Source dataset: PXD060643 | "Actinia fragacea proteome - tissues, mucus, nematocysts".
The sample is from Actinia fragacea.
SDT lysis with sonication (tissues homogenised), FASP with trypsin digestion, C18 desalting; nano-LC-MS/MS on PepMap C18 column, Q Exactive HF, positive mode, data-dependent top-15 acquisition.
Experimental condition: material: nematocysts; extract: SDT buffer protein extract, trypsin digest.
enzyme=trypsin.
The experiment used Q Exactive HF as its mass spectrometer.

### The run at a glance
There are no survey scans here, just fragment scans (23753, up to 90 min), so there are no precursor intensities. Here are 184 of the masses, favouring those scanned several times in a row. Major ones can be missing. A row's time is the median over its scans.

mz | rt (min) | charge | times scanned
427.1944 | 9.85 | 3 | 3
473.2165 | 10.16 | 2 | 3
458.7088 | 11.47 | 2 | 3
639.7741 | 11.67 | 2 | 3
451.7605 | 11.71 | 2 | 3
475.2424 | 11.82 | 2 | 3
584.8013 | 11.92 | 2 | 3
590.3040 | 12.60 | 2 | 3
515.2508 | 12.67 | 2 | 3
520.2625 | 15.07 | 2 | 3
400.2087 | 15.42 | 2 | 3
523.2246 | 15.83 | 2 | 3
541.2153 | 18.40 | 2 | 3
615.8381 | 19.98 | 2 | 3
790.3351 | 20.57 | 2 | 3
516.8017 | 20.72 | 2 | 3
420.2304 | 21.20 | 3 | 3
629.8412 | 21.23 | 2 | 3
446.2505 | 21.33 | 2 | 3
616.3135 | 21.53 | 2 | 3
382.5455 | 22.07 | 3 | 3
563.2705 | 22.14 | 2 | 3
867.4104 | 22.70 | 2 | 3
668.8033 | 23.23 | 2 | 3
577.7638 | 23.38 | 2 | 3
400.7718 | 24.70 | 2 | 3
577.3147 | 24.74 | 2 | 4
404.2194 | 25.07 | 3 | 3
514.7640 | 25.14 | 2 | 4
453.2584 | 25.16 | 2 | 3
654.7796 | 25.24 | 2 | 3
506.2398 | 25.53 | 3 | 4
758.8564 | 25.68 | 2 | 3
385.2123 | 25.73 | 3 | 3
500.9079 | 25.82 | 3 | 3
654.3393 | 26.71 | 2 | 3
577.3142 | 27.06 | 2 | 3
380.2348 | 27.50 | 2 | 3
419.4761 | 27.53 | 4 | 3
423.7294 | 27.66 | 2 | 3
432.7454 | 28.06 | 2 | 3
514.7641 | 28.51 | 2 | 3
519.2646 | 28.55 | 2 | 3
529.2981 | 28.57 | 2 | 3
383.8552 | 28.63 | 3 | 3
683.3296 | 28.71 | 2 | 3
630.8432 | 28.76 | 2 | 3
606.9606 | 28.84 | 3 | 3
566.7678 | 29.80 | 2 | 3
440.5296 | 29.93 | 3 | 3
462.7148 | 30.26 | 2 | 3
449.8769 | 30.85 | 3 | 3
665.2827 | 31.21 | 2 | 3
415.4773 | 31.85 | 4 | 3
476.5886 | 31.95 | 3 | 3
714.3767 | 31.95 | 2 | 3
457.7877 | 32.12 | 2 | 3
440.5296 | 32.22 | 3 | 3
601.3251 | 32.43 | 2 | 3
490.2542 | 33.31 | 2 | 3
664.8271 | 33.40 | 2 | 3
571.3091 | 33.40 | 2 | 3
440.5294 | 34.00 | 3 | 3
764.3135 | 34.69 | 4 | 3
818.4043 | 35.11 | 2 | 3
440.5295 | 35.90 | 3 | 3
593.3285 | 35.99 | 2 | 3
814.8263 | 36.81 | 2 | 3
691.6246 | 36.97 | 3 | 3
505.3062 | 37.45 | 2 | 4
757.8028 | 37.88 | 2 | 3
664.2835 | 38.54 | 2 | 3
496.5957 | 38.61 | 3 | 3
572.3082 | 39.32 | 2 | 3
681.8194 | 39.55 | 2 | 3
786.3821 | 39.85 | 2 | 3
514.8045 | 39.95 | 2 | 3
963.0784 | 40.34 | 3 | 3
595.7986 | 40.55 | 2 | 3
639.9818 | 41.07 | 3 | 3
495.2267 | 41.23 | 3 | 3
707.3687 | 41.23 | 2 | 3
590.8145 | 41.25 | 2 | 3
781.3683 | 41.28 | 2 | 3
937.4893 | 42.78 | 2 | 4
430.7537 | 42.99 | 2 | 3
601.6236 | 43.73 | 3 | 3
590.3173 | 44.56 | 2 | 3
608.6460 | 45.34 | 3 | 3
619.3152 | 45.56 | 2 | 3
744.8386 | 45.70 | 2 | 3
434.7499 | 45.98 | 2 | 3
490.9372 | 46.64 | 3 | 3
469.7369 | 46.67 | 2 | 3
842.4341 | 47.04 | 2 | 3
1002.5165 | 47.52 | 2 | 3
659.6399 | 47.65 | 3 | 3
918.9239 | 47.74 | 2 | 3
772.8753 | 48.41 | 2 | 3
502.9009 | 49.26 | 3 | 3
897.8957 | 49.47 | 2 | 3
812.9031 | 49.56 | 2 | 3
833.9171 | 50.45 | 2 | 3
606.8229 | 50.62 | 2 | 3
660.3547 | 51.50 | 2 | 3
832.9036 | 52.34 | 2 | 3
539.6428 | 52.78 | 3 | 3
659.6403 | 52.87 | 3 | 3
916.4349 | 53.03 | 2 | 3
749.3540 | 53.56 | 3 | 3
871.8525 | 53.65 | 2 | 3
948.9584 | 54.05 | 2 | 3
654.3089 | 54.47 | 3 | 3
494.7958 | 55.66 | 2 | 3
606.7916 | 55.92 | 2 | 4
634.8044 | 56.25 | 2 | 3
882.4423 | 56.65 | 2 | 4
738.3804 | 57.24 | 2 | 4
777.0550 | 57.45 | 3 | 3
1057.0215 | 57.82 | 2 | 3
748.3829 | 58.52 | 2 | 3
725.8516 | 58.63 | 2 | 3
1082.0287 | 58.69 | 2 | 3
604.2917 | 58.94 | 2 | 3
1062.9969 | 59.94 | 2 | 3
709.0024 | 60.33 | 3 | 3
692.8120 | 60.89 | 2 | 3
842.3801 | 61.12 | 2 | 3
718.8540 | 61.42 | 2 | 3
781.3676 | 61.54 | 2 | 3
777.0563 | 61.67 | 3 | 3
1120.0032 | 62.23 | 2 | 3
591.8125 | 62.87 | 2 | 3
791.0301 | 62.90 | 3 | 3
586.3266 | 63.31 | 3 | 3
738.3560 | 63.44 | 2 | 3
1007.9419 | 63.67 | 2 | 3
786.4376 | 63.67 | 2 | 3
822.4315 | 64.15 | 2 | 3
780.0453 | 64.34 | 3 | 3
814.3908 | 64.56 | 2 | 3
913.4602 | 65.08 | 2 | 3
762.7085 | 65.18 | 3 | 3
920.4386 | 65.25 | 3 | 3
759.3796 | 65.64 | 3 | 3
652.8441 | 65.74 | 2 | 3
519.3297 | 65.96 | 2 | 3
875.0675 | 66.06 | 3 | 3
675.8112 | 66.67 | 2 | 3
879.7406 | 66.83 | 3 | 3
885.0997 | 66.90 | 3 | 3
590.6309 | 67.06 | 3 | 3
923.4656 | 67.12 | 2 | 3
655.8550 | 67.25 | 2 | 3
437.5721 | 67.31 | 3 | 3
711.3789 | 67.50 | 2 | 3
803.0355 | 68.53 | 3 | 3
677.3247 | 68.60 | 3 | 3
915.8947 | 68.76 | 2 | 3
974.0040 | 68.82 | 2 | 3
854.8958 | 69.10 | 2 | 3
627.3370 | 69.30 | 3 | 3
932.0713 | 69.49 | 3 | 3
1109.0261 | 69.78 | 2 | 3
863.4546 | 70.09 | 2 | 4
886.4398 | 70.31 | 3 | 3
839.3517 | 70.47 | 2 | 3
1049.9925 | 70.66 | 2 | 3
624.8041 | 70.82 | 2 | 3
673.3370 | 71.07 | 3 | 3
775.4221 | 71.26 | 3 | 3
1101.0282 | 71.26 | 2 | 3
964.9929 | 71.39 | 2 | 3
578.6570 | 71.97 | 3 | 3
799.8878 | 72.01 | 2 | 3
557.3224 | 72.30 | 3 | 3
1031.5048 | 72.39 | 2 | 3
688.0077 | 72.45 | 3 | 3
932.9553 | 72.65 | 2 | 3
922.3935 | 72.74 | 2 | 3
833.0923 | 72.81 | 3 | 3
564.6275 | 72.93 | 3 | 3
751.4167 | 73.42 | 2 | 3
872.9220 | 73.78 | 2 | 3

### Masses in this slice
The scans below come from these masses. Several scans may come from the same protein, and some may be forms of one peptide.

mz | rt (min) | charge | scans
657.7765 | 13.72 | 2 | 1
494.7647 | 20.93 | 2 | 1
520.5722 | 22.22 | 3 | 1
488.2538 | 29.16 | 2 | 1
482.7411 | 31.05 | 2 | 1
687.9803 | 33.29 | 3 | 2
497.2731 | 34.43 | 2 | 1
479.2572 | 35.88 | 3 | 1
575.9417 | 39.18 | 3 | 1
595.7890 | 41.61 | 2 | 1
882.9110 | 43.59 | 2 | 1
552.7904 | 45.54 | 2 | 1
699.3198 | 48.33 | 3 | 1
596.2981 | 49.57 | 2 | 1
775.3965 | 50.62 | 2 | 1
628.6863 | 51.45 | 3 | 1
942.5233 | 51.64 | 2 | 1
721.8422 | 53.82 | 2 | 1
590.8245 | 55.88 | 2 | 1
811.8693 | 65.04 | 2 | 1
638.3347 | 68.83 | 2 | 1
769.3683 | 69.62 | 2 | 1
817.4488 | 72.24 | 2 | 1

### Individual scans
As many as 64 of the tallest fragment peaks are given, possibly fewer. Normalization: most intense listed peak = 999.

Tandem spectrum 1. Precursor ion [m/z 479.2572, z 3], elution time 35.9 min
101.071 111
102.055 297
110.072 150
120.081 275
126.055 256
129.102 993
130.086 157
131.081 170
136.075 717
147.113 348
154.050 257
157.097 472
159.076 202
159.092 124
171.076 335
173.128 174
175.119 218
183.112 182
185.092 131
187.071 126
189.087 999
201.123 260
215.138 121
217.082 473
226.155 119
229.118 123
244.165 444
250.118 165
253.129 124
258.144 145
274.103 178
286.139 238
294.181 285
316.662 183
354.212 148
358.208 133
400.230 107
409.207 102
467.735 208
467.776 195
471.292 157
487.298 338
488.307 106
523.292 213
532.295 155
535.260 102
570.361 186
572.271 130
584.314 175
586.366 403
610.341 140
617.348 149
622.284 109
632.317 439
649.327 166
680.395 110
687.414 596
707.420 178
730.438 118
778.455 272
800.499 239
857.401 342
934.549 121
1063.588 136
Peak annotations:
147.113: y1
244.165: y2
358.208: y3
471.292: y4
570.361: y5
707.420: y6
354.212: y6^2
778.455: y7
934.549: y9
467.776: y9^2
1063.588: y10
532.295: y10^2
610.341: y12^2
217.082: b2
274.103: b3
129.102: y1-18
130.086: y1-17
226.155: y2-18
523.292: y10-18^2
189.087: a2
286.139: int. EGV
102.055: E immonium
110.072: H immonium
ID: SEGVEGVAHVLNPK
Certainty: confident, 99%

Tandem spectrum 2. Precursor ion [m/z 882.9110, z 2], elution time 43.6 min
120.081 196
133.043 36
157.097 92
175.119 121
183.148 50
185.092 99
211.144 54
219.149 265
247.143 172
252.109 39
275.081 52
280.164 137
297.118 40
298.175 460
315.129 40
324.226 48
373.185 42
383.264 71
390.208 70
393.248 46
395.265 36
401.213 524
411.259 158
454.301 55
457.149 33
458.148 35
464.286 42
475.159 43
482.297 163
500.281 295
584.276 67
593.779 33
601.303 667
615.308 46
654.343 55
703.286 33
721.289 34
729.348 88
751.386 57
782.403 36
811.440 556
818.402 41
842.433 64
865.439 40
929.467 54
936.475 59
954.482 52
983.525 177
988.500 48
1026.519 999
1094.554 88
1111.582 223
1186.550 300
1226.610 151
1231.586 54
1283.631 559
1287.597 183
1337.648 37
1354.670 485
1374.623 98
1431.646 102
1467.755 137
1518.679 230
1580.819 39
Peak annotations:
175.119: y1
401.213: y3
500.281: y4
615.308: y5
729.348: y6
842.433: y7
929.467: y8
1026.519: y9
1186.550: y10
593.779: y10^2
1287.597: y11
1374.623: y12
1431.646: y13
1518.679: y14
247.143: b2
373.185: b4-18
721.289: b7-18
219.149: a2
120.081: F immonium
133.043: C(cam) immonium
ID: VFSGSTC[+57.0215]PSLNDVPER
Certainty: confident, 99%
Probably mixed in: SPLLAGDQTAPIPNSQR, charge 2, m/z 882.97; its peaks: b2 185.092, b3 298.175, y3 390.208, b4 411.259, b5 482.297, y5 601.303, b7 654.343, b8 782.403, y7 811.440, b10 954.482, y9 983.525, y10 1111.582, y11 1226.610, y12 1283.631, y13 1354.670, y14 1467.755

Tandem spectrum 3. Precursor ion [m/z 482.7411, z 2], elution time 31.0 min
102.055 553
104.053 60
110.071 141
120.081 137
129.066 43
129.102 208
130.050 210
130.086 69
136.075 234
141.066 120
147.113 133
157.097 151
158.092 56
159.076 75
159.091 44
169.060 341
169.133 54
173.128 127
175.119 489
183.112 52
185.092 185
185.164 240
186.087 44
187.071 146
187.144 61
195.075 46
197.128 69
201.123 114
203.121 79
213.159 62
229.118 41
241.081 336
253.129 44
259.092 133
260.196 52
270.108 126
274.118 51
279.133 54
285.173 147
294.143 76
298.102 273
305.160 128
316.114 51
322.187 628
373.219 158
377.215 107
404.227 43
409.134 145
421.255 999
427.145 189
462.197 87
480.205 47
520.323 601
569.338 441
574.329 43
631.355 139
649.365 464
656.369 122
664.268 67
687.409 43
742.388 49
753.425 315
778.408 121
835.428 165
Peak annotations:
175.119: y1
322.187: y2
421.255: y3
520.323: y4
649.365: y5
778.408: y6
835.428: y7
187.071: b2
316.114: b3
158.092: y1-17
305.160: y2-17
404.227: y3-17
631.355: y5-18
169.060: b2-18
298.102: b3-18
427.145: b4-18
102.055: a1
159.076: a2
201.123: int. EV-28
229.118: int. EV
241.081: int. EE-18
259.092: int. EE
120.081: F immonium
ID: EGEEVVFR
Certainty: confident, 99%

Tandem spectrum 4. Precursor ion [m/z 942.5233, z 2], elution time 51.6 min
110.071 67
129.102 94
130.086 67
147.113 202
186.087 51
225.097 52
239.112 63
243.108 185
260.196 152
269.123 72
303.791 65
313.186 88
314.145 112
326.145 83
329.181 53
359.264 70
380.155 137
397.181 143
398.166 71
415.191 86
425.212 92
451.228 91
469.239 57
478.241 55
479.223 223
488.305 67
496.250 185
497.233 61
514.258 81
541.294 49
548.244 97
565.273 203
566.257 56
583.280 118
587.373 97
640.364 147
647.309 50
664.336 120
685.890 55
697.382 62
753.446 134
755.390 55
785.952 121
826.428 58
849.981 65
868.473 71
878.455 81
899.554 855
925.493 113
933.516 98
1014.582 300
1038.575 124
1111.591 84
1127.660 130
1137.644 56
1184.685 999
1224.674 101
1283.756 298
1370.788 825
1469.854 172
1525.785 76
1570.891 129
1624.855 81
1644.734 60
Peak annotations: none made
ID: unidentified

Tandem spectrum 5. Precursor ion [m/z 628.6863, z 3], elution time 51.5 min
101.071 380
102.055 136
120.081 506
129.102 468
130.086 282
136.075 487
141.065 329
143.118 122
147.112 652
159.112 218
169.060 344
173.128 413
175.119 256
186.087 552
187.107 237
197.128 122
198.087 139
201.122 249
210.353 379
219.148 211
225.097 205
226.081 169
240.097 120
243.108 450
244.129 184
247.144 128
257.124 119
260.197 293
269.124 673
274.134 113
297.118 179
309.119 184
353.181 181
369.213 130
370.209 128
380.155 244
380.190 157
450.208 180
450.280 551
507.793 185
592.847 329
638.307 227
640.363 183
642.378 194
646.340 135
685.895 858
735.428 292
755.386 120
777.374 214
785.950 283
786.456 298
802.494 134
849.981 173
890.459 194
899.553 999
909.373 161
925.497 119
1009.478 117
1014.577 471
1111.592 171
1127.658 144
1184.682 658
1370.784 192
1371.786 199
Peak annotations:
147.112: y1
173.128: y3^2
802.494: y7
899.553: y8
450.280: y8^2
1014.577: y9
507.793: y9^2
1127.658: y10
1184.682: y11
592.847: y11^2
642.378: y12^2
1370.784: y13
685.895: y13^2
735.428: y14^2
785.950: y15^2
849.981: y17^2
186.087: b2
243.108: b3
129.102: y1-18
130.086: y1-17
169.060: b2-17
225.097: b3-18
226.081: b3-17
297.118: b4-17
159.112: int. VS-28
187.107: int. VS
201.122: int. TV
244.129: int. SVG
786.456: y15^2 iso1
1371.786: y13 iso1
ID: ANGATVSVGIDPSKVE[+14.0157]VVK
Certainty: tentative, 60%
Alternative assignments: ANGATVSVGIDPSK[+14.0157]VEVVK - doubtful, 15%
Same sequence; the site is what is uncertain.

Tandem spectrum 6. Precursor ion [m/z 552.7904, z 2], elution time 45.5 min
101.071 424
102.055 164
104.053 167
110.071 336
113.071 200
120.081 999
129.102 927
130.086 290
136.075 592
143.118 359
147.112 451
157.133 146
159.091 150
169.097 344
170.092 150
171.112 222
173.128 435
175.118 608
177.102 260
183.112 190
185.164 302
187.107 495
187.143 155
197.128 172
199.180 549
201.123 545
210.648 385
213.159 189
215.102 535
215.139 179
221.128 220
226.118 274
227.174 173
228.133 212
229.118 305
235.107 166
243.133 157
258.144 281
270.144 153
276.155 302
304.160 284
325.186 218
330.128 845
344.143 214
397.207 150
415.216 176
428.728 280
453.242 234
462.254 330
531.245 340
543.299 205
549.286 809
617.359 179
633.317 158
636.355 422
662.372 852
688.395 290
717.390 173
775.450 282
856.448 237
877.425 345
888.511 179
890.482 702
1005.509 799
Peak annotations:
147.112: y1
276.155: y2
462.254: y4
549.286: y5
662.372: y6
775.450: y7
890.482: y8
1005.509: y9
215.102: b2
330.128: b3
129.102: y1-18
130.086: y1-17
258.144: y2-18
187.107: a2
344.143: int. DDL
102.055: E immonium
ID: VDDLLSSVEK
Certainty: confident, 99%

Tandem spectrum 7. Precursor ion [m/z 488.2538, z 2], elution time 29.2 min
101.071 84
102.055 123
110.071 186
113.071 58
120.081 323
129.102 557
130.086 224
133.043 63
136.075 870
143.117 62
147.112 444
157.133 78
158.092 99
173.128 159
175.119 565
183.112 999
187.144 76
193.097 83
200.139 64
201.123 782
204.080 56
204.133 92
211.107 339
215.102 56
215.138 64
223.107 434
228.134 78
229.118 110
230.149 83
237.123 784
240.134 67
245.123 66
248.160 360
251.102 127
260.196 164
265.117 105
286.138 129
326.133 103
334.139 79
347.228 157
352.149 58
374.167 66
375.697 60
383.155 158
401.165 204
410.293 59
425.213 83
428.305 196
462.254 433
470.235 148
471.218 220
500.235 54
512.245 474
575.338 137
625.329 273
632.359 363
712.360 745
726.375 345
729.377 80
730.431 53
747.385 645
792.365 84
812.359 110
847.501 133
Peak annotations:
147.112: y1
248.160: y2
347.228: y3
462.254: y4
575.338: y5
632.359: y6
747.385: y7
229.118: b2
401.165: b4
129.102: y1-18
130.086: y1-17
230.149: y2-18
729.377: y7-18
211.107: b2-18
326.133: b3-18
383.155: b4-18
102.055: a1
201.123: a2
286.138: int. DGL
ID: EVDGLDVTK
Certainty: confident, 99%

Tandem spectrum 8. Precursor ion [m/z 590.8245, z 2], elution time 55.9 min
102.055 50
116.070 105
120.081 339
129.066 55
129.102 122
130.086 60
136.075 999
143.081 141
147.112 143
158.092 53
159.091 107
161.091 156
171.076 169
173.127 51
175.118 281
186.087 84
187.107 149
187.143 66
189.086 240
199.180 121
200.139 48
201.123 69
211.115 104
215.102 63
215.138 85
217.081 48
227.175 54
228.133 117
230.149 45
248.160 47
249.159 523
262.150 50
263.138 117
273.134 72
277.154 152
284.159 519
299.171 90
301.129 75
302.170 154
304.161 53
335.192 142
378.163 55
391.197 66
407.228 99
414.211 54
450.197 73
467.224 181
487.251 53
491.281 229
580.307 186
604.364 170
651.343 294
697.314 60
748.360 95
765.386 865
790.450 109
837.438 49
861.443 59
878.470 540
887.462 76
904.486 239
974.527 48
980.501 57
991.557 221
Peak annotations:
147.112: y1
248.160: y2
335.192: y3
491.281: y5
604.364: y6
790.450: y7
904.486: y8
277.154: b2
391.197: b3
129.102: y1-18
130.086: y1-17
230.149: y2-18
887.462: y8-17
249.159: a2
414.211: int. LNW
136.075: Y immonium
159.091: W immonium
ID: YLNWIGVSTK
Certainty: confident, 99%

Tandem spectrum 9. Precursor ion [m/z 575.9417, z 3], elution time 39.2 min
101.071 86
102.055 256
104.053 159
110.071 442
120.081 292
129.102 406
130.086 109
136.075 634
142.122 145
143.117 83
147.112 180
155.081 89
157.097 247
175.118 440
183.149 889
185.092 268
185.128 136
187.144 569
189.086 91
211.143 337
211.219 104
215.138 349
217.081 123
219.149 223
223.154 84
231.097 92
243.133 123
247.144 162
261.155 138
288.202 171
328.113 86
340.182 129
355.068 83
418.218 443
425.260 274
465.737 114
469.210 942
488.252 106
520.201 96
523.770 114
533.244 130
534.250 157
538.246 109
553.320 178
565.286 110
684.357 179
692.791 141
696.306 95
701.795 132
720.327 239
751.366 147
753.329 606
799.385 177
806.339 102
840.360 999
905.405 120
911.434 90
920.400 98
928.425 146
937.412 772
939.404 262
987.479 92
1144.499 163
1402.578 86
Peak annotations:
175.118: y1
288.202: y2
425.260: y3
553.320: y4
684.357: y5
799.385: y6
928.425: y7
1144.499: y9
1402.578: y11
701.795: y11^2
538.246: y13^3
211.143: b2
692.791: y11-18^2
183.149: a2
340.182: int. PIE
101.071: Q immonium
102.055: E immonium
104.053: M immonium
110.071: H immonium
ID: IPIEESEEDMQHIR
Certainty: confident, 99%

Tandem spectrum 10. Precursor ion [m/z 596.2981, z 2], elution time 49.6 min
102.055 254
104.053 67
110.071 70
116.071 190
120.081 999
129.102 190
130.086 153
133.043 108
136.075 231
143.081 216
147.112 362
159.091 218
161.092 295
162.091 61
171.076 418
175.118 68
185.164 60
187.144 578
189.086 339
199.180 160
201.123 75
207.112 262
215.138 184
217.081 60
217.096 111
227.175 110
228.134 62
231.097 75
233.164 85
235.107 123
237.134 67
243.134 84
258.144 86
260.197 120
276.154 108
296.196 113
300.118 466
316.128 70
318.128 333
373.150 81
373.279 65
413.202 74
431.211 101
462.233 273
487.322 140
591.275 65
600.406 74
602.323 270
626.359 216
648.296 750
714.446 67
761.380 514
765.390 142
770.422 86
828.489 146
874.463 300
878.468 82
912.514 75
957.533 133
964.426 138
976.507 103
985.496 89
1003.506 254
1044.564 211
Peak annotations:
147.112: y1
276.154: y2
462.233: y3
591.275: y4
648.296: y5
761.380: y6
874.463: y7
1003.506: y8
189.086: b2
318.128: b3
431.211: b4
129.102: y1-18
130.086: y1-17
258.144: y2-18
985.496: y8-18
171.076: b2-18
300.118: b3-18
413.202: b4-18
161.092: a2
199.180: int. LL-28
215.138: int. EL-28
227.175: int. LL
231.097: int. TE
243.134: int. EL
316.128: int. EW
373.150: int. GEW
102.055: E immonium
159.091: W immonium
ID: STELLGEWEK
Certainty: confident, 99%

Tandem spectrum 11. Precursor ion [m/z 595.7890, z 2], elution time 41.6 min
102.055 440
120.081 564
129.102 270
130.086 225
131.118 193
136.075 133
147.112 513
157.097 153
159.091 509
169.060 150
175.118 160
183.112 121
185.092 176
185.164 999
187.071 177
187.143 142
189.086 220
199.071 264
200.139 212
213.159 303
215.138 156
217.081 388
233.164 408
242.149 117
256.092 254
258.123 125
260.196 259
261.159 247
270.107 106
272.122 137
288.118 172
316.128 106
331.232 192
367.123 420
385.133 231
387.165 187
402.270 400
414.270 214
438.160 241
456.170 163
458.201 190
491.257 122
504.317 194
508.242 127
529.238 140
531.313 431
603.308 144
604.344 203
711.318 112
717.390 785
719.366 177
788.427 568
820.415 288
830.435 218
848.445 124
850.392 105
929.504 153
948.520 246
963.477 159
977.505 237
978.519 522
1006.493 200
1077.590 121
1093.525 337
Peak annotations:
147.112: y1
260.196: y2
331.232: y3
402.270: y4
531.313: y5
717.390: y6
788.427: y7
187.071: b2
129.102: y1-18
130.086: y1-17
169.060: b2-18
256.092: b3-18
385.133: b4-18
456.170: b5-18
102.055: a1
270.107: int. SEA-18
272.122: int. EAA
288.118: int. SEA
387.165: int. EAW
458.201: int. AWEA
159.091: W immonium
ID: EGSEAWEAAIK
Certainty: confident, 99%

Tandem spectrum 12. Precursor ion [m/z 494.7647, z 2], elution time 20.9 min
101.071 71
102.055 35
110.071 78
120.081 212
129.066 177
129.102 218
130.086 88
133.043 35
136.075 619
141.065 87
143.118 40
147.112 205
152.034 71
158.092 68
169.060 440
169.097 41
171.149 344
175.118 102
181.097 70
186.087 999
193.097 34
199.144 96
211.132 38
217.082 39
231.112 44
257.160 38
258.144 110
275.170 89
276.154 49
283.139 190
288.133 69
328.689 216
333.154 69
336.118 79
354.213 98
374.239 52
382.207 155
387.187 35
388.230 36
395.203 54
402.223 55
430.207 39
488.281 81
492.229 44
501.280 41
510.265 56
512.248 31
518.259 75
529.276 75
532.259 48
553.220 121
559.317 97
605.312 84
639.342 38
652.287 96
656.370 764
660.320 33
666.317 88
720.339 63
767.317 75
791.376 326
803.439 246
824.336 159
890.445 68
Peak annotations:
147.112: y1
275.170: y2
374.239: y3
488.281: y4
559.317: y5
656.370: y6
328.689: y6^2
803.439: y7
402.223: y7^2
186.087: b2
333.154: b3
430.207: b4
129.102: y1-18
130.086: y1-17
257.160: y2-18
258.144: y2-17
639.342: y6-17
169.060: b2-17
158.092: a2
169.097: int. PA
283.139: int. PAN
382.207: int. PANV
510.265: int. PANVQ
101.071: Q immonium
120.081: F immonium
ID: GQFPANVQK
Certainty: confident, 99%

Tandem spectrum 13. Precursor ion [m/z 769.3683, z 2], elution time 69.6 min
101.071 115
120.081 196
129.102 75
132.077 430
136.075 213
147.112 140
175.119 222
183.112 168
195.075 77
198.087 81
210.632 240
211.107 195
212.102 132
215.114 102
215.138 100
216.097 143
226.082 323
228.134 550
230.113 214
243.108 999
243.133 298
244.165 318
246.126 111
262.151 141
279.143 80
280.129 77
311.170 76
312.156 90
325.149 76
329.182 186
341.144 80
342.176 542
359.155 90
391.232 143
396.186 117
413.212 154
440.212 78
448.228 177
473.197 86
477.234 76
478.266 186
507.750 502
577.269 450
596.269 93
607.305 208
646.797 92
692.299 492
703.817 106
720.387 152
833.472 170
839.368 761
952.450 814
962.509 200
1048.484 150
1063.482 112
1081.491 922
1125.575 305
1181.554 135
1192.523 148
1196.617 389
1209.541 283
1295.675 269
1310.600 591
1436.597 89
Peak annotations: none made
ID: no confident match

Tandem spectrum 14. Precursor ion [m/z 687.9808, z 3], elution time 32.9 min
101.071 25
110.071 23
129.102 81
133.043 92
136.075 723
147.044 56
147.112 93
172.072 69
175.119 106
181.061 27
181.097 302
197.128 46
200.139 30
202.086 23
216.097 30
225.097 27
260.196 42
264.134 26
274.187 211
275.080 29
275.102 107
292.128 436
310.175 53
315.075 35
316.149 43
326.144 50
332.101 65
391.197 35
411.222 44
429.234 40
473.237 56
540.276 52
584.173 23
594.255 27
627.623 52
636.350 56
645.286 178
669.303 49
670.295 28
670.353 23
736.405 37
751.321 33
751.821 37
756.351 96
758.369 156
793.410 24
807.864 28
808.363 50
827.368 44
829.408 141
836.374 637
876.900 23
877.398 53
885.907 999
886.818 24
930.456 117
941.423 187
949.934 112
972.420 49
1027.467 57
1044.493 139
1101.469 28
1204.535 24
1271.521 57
Peak annotations:
175.119: y1
540.276: y4
756.351: y6
972.420: y8
1101.469: y9
751.321: y12^2
807.864: y13^2
836.374: y14^2
885.907: y15^2
949.934: y16^2
292.128: b2
391.197: b3
827.368: y14-18^2
876.900: y15-18^2
877.398: y15-17^2
941.423: y16-17^2
275.102: b2-17
645.286: b11-17^2
264.134: a2
101.071: Q immonium
136.075: Y immonium
751.821: y12^2 iso1
808.363: y13^2 iso1
ID: YQVGLERDESESETTYR
Certainty: confident, 99%

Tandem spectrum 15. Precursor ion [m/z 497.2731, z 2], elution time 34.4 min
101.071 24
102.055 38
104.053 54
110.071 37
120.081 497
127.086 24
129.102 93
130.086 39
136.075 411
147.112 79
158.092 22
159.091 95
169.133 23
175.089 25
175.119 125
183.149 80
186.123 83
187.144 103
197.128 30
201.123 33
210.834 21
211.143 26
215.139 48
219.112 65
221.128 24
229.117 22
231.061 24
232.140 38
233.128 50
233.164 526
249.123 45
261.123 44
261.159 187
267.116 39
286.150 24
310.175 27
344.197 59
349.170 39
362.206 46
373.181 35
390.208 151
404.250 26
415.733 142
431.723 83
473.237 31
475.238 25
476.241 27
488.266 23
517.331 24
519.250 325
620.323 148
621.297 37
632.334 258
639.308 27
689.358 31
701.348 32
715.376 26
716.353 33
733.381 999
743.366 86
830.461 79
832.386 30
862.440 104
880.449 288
Peak annotations:
175.119: y1
390.208: y3
519.250: y4
632.334: y5
733.381: y6
880.449: y7
261.159: b2
362.206: b3
158.092: y1-17
286.150: y2-17
373.181: y3-17
715.376: y6-18
716.353: y6-17
862.440: y7-18
431.723: y7-18^2
344.197: b3-18
233.164: a2
488.266: parent-18^2
187.144: int. TI-28
197.128: int. TI-18
215.139: int. TI
221.128: int. FT-28
249.123: int. FT
101.071: Q immonium
102.055: E immonium
120.081: F immonium
ID: IFTIESQR
Certainty: confident, 99%

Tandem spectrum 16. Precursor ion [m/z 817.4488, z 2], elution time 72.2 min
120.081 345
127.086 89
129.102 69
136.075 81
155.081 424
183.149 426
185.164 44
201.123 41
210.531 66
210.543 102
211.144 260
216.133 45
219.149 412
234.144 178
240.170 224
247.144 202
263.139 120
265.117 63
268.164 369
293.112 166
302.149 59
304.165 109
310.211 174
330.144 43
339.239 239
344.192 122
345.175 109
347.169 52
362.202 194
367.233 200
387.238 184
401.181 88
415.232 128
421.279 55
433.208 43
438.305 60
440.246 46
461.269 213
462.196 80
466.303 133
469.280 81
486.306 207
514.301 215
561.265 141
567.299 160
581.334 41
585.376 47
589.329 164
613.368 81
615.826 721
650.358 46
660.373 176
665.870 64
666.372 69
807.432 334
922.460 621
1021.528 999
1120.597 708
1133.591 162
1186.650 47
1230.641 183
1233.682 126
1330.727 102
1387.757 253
Peak annotations:
234.144: y2
362.202: y3
461.269: y4
589.329: y5
807.432: y7
922.460: y8
1021.528: y9
1120.597: y10
1233.682: y11
1330.727: y12
665.870: y12^2
1387.757: y13
247.144: b2
304.165: b3
514.301: b5
613.368: b6
129.102: y1-18
216.133: y2-18
344.192: y3-18
345.175: y3-17
219.149: a2
486.306: a5
585.376: a6
127.086: int. GP-28
155.081: int. GP
183.149: int. PI-28
211.144: int. PI
268.164: int. GPI
302.149: int. FGP
310.211: int. PIV
347.169: int. FAQ
367.233: int. GPIV
415.232: int. FGPI
433.208: int. VDFA
462.196: int. DFAQ
120.081: F immonium
666.372: y12^2 iso1
ID: VFGPIVVDFAQVQSK
Certainty: confident, 99%

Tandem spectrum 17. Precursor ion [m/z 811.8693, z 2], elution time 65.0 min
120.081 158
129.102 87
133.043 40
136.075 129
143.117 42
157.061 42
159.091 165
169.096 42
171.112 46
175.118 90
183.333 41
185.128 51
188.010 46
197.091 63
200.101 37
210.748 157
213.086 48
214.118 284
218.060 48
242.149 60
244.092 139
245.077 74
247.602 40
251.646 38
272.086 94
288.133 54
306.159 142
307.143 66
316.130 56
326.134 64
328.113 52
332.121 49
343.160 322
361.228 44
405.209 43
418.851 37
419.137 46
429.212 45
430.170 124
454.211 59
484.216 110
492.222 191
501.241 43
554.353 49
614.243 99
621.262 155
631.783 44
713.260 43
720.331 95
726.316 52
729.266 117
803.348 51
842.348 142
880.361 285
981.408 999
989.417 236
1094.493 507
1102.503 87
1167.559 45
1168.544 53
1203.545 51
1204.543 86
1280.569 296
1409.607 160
Peak annotations:
175.118: y1
306.159: y2
492.222: y4
621.262: y5
720.331: y6
880.361: y7
981.408: y8
1094.493: y9
1280.569: y10
1409.607: y11
214.118: b2
343.160: b3
631.783: y10-18^2
197.091: b2-17
326.134: b3-17
803.348: parent-17^2
244.092: int. NE
288.133: int. EW-28
316.130: int. EW
429.212: int. EWL
430.170: int. NEW
133.043: C(cam) immonium
159.091: W immonium
ID: VNEWLTC[+57.0215]VEGEMR
Certainty: confident, 99%
Probably mixed in: SSDETLFIDC[+57.0215]FC[+57.0215]K, charge 2, m/z 811.35; its peaks: y2 307.143, b4 419.137, y3 454.211, y4 614.243, y5 729.266, y6 842.348, y7 989.417, y8 1102.503, y9 1203.545

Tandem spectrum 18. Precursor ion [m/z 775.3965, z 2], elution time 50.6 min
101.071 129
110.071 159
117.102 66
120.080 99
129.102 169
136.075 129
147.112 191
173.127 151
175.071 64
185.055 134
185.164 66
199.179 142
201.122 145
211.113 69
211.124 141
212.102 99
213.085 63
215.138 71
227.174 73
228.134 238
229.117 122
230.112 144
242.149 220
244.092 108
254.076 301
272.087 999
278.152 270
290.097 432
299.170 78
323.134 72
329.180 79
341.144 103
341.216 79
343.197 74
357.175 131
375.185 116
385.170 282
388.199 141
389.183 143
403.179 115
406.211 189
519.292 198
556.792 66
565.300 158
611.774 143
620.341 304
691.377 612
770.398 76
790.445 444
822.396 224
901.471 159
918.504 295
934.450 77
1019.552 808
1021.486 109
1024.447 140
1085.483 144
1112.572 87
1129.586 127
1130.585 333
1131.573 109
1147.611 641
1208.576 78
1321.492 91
Peak annotations:
147.112: y1
278.152: y2
406.211: y3
519.292: y4
620.341: y5
691.377: y6
790.445: y7
918.504: y8
1019.552: y9
1147.611: y10
290.097: b3
403.179: b4
129.102: y1-18
388.199: y3-18
389.183: y3-17
901.471: y8-17
1130.585: y10-17
565.300: y10-18^2
185.055: b2-18
272.087: b3-18
385.170: b4-18
175.071: a2
375.185: a4
173.127: int. SI-28
201.122: int. SI
212.102: int. QT-18
215.138: int. TL
228.134: int. QV
230.112: int. QT
242.149: int. IQ
299.170: int. QVA
329.180: int. SIQ
343.197: int. IQT
101.071: Q immonium
ID: DSSIQTQVATLQMK
Certainty: confident, 99%

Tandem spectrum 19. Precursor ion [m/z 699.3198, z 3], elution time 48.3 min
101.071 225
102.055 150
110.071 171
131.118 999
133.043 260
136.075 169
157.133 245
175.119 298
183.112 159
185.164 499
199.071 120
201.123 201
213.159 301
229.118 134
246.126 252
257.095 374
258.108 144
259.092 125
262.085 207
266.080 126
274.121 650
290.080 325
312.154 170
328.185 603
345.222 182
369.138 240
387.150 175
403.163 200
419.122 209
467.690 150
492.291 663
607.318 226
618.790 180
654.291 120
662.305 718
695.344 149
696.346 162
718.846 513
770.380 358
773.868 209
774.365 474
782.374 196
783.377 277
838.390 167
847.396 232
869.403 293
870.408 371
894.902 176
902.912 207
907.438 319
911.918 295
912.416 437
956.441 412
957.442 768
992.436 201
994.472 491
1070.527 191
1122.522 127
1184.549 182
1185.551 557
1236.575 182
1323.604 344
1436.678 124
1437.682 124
Peak annotations:
175.119: y1
345.222: y3
492.291: y4
607.318: y5
770.380: y6
907.438: y7
994.472: y8
1122.522: y9
1236.575: y10
618.790: y10^2
1323.604: y11
662.305: y11^2
1436.678: y12
718.846: y12^2
847.396: y14^2
911.918: y15^2
274.121: b2
403.163: b3
773.868: y13-18^2
774.365: y13-17^2
838.390: y14-18^2
902.912: y15-18^2
246.126: a2
183.112: int. LS-18
201.123: int. LS
258.108: int. EQ
259.092: int. EE
262.085: int. C[+57.0215]E-28
290.080: int. C[+57.0215]E
369.138: int. EEQ-18
387.150: int. EEQ
419.122: int. C[+57.0215]EE
101.071: Q immonium
102.055: E immonium
110.071: H immonium
133.043: C(cam) immonium
136.075: Y immonium
912.416: y15^2 iso1
1437.682: y12 iso1
ID: LC[+57.0215]EEQLSNQSHYDFGLR
Certainty: confident, 99%

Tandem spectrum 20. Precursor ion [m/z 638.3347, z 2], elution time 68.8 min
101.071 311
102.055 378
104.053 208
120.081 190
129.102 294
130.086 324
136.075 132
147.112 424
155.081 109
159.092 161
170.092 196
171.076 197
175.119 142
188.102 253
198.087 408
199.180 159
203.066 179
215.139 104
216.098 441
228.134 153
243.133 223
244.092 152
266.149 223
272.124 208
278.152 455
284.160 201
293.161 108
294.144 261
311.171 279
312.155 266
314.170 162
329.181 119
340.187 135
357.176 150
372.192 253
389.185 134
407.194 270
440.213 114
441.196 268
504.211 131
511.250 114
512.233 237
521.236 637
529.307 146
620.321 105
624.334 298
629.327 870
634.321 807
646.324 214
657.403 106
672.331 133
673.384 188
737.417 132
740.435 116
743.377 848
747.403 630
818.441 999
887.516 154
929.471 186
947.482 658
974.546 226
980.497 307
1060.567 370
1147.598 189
Peak annotations:
147.112: y1
278.152: y2
407.194: y3
521.236: y4
634.321: y5
747.403: y6
818.441: y7
947.482: y8
1060.567: y9
1147.598: y10
216.098: b2
329.181: b3
129.102: y1-18
130.086: y1-17
389.185: y3-18
504.211: y4-17
929.471: y8-18
198.087: b2-18
311.171: b3-18
312.155: b3-17
440.213: b4-18
441.196: b4-17
511.250: b5-18
512.233: b5-17
624.334: b6-18
737.417: b7-18
980.497: b9-18
101.071: a1
188.102: a2
629.327: parent-18^2
215.139: int. LE-28
228.134: int. LN
243.133: int. LE
244.092: int. NE
314.170: int. LEA
357.176: int. LNE
102.055: E immonium
104.053: M immonium
ID: QSLEALLNEMK
Certainty: confident, 99%

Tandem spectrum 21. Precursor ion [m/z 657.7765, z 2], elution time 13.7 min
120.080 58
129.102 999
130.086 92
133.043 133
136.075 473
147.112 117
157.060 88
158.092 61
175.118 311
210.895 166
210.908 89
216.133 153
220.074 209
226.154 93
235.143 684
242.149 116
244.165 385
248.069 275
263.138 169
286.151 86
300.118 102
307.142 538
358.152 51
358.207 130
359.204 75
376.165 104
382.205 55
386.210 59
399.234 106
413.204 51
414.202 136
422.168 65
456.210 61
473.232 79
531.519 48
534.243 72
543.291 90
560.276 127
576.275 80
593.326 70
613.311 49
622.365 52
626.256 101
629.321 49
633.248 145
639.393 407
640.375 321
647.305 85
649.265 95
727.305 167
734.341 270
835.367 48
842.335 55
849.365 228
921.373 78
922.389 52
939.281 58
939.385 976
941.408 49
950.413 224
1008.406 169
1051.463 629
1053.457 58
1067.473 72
Peak annotations:
147.112: y1
307.142: y2
422.168: y3
626.256: y5
727.305: y6
842.335: y7
939.385: y8
1067.473: y9
534.243: y9^2
248.069: b2
376.165: b3
1008.406: b9
129.102: y1-18
130.086: y1-17
921.373: y8-18
358.152: b3-18
133.043: a1
220.074: a2
649.265: parent-17^2
633.248: int. PDTGFD
120.080: F immonium
ID: C[+57.0215]SKPDTGFDC[+57.0215]K
Certainty: confident, 99%

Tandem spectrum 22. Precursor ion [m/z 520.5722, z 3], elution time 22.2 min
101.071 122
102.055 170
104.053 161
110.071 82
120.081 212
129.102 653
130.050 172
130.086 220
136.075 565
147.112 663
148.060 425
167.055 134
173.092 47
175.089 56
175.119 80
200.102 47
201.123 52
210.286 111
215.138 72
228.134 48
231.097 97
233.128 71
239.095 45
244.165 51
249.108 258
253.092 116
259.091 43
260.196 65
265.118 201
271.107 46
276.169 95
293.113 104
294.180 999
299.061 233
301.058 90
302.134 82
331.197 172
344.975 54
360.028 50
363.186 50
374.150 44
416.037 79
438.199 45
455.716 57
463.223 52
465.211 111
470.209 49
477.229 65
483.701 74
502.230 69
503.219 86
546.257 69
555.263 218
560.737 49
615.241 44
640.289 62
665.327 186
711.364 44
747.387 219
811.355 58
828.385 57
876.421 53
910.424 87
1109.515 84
Peak annotations:
148.060: y1
249.108: y2
811.355: b7
910.424: b8
455.716: b8^2
1109.515: b10
555.263: b10^2
130.050: y1-18
231.097: y2-18
302.134: y3-18
546.257: b10-18^2
101.071: Q immonium
102.055: E immonium
104.053: M immonium
110.071: H immonium
ID: GKHTEEEVQAMATE
Certainty: fairly confident, 90%

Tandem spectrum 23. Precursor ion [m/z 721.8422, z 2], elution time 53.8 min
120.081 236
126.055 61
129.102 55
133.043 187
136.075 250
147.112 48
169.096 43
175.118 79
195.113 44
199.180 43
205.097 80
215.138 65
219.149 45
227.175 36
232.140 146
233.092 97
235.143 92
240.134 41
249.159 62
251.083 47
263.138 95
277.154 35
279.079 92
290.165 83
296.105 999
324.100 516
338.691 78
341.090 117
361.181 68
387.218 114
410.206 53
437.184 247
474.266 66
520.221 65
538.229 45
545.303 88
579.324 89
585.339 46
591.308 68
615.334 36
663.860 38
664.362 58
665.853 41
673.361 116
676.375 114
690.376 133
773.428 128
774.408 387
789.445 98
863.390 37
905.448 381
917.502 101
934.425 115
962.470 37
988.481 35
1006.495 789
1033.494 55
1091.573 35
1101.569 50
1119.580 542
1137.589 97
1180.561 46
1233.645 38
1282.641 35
Peak annotations:
175.118: y1
232.140: y2
361.181: y3
474.266: y4
545.303: y5
673.361: y6
774.408: y7
905.448: y8
1006.495: y9
1119.580: y10
1282.641: y11
324.100: b2
437.184: b3
538.229: b4
988.481: y9-18
1101.569: y10-18
520.221: b4-18
133.043: a1
296.105: a2
215.138: int. LT
249.159: int. YL-28
277.154: int. YL
136.075: Y immonium
ID: C[+57.0215]YLTMTQALEGR
Certainty: confident, 99%

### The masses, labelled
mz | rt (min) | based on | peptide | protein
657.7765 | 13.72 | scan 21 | C[+57.0215]SKPDTGFDC[+57.0215]K | Secreted protein PRY1-like (A0A6P8IMI0)
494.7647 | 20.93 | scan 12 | GQFPANVQK | Secreted protein PRY1-like (A0A6P8IMI0)
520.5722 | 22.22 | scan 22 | GKHTEEEVQAMATE | 60S ribosomal protein L26-like (A0A6P8H2F9)
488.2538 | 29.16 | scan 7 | EVDGLDVTK | Dynein heavy chain, cytoplasmic (A0A6P8I8B9)
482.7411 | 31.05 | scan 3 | EGEEVVFR | Dynein heavy chain, cytoplasmic (A0A6P8I8B9)
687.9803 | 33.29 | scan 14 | YQVGLERDESESETTYR | Dynein heavy chain, cytoplasmic (A0A6P8I8B9)
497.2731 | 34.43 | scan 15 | IFTIESQR | Dynein heavy chain, cytoplasmic (A0A6P8I8B9)
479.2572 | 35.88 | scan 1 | SEGVEGVAHVLNPK | Dynein heavy chain, cytoplasmic (A0A6P8I8B9)
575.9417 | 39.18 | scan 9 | IPIEESEEDMQHIR | Dynein heavy chain, cytoplasmic (A0A6P8I8B9)
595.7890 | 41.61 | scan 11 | EGSEAWEAAIK | Dynein heavy chain, cytoplasmic (A0A6P8I8B9)
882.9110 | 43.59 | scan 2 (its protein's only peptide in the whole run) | VFSGSTC[+57.0215]PSLNDVPER | LOW QUALITY PROTEIN: A disintegrin and metalloproteinase with thrombospondin motifs 16-like (A0A6P8I2Y0) (rests on one peptide)
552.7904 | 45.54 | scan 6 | VDDLLSSVEK | Dynein heavy chain, cytoplasmic (A0A6P8I8B9)
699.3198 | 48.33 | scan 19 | LC[+57.0215]EEQLSNQSHYDFGLR | Dynein heavy chain, cytoplasmic (A0A6P8I8B9)
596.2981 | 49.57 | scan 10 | STELLGEWEK | Dynein heavy chain, cytoplasmic (A0A6P8I8B9)
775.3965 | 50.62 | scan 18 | DSSIQTQVATLQMK | Dynein heavy chain, cytoplasmic (A0A6P8I8B9)
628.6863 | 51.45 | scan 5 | ANGATVSVGIDPSKVE[+14.0157]VVK (uncertain) | 60S ribosomal protein L26-like (A0A6P8H2F9), if the peptide is right
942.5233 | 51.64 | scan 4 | not assigned | -
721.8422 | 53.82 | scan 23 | C[+57.0215]YLTMTQALEGR | Dynein heavy chain, cytoplasmic (A0A6P8I8B9)
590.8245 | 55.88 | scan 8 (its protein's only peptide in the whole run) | YLNWIGVSTK | 6-phosphofructo-2-kinase/fructose-2, 6-bisphosphatase 1-like (A0A6P8HU26) (rests on one peptide)
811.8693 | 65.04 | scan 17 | VNEWLTC[+57.0215]VEGEMR | Dynein heavy chain, cytoplasmic (A0A6P8I8B9)
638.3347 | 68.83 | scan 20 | QSLEALLNEMK | Dynein heavy chain, cytoplasmic (A0A6P8I8B9)
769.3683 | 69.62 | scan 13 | not assigned | -
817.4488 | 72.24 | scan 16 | VFGPIVVDFAQVQSK | Dynein heavy chain, cytoplasmic (A0A6P8I8B9)

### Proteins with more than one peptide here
- Scans 1, 3, 6, 7, 9, 10, 11, 14, 15, 16, 17, 18, 19, 20 and 23: 15 peptides of Dynein heavy chain, cytoplasmic (LOC116299720, A0A6P8I8B9, Actinia tenebrosa). These scans cover residues 534-553, 719-726, 850-859, 1006-1022, 1103-1117, 1231-1244, 1256-1265, 1363-1373, 1682-1689, 1700-1712, 1890-1901, 2072-2088, 2241-2254 and 2382-2395 of its 4667 residues.
- Scans 12 and 21: 2 peptides of Secreted protein PRY1-like (LOC116302439, A0A6P8IMI0, Actinia tenebrosa). These scans cover residues 441-451 and 519-527 of its 539 residues.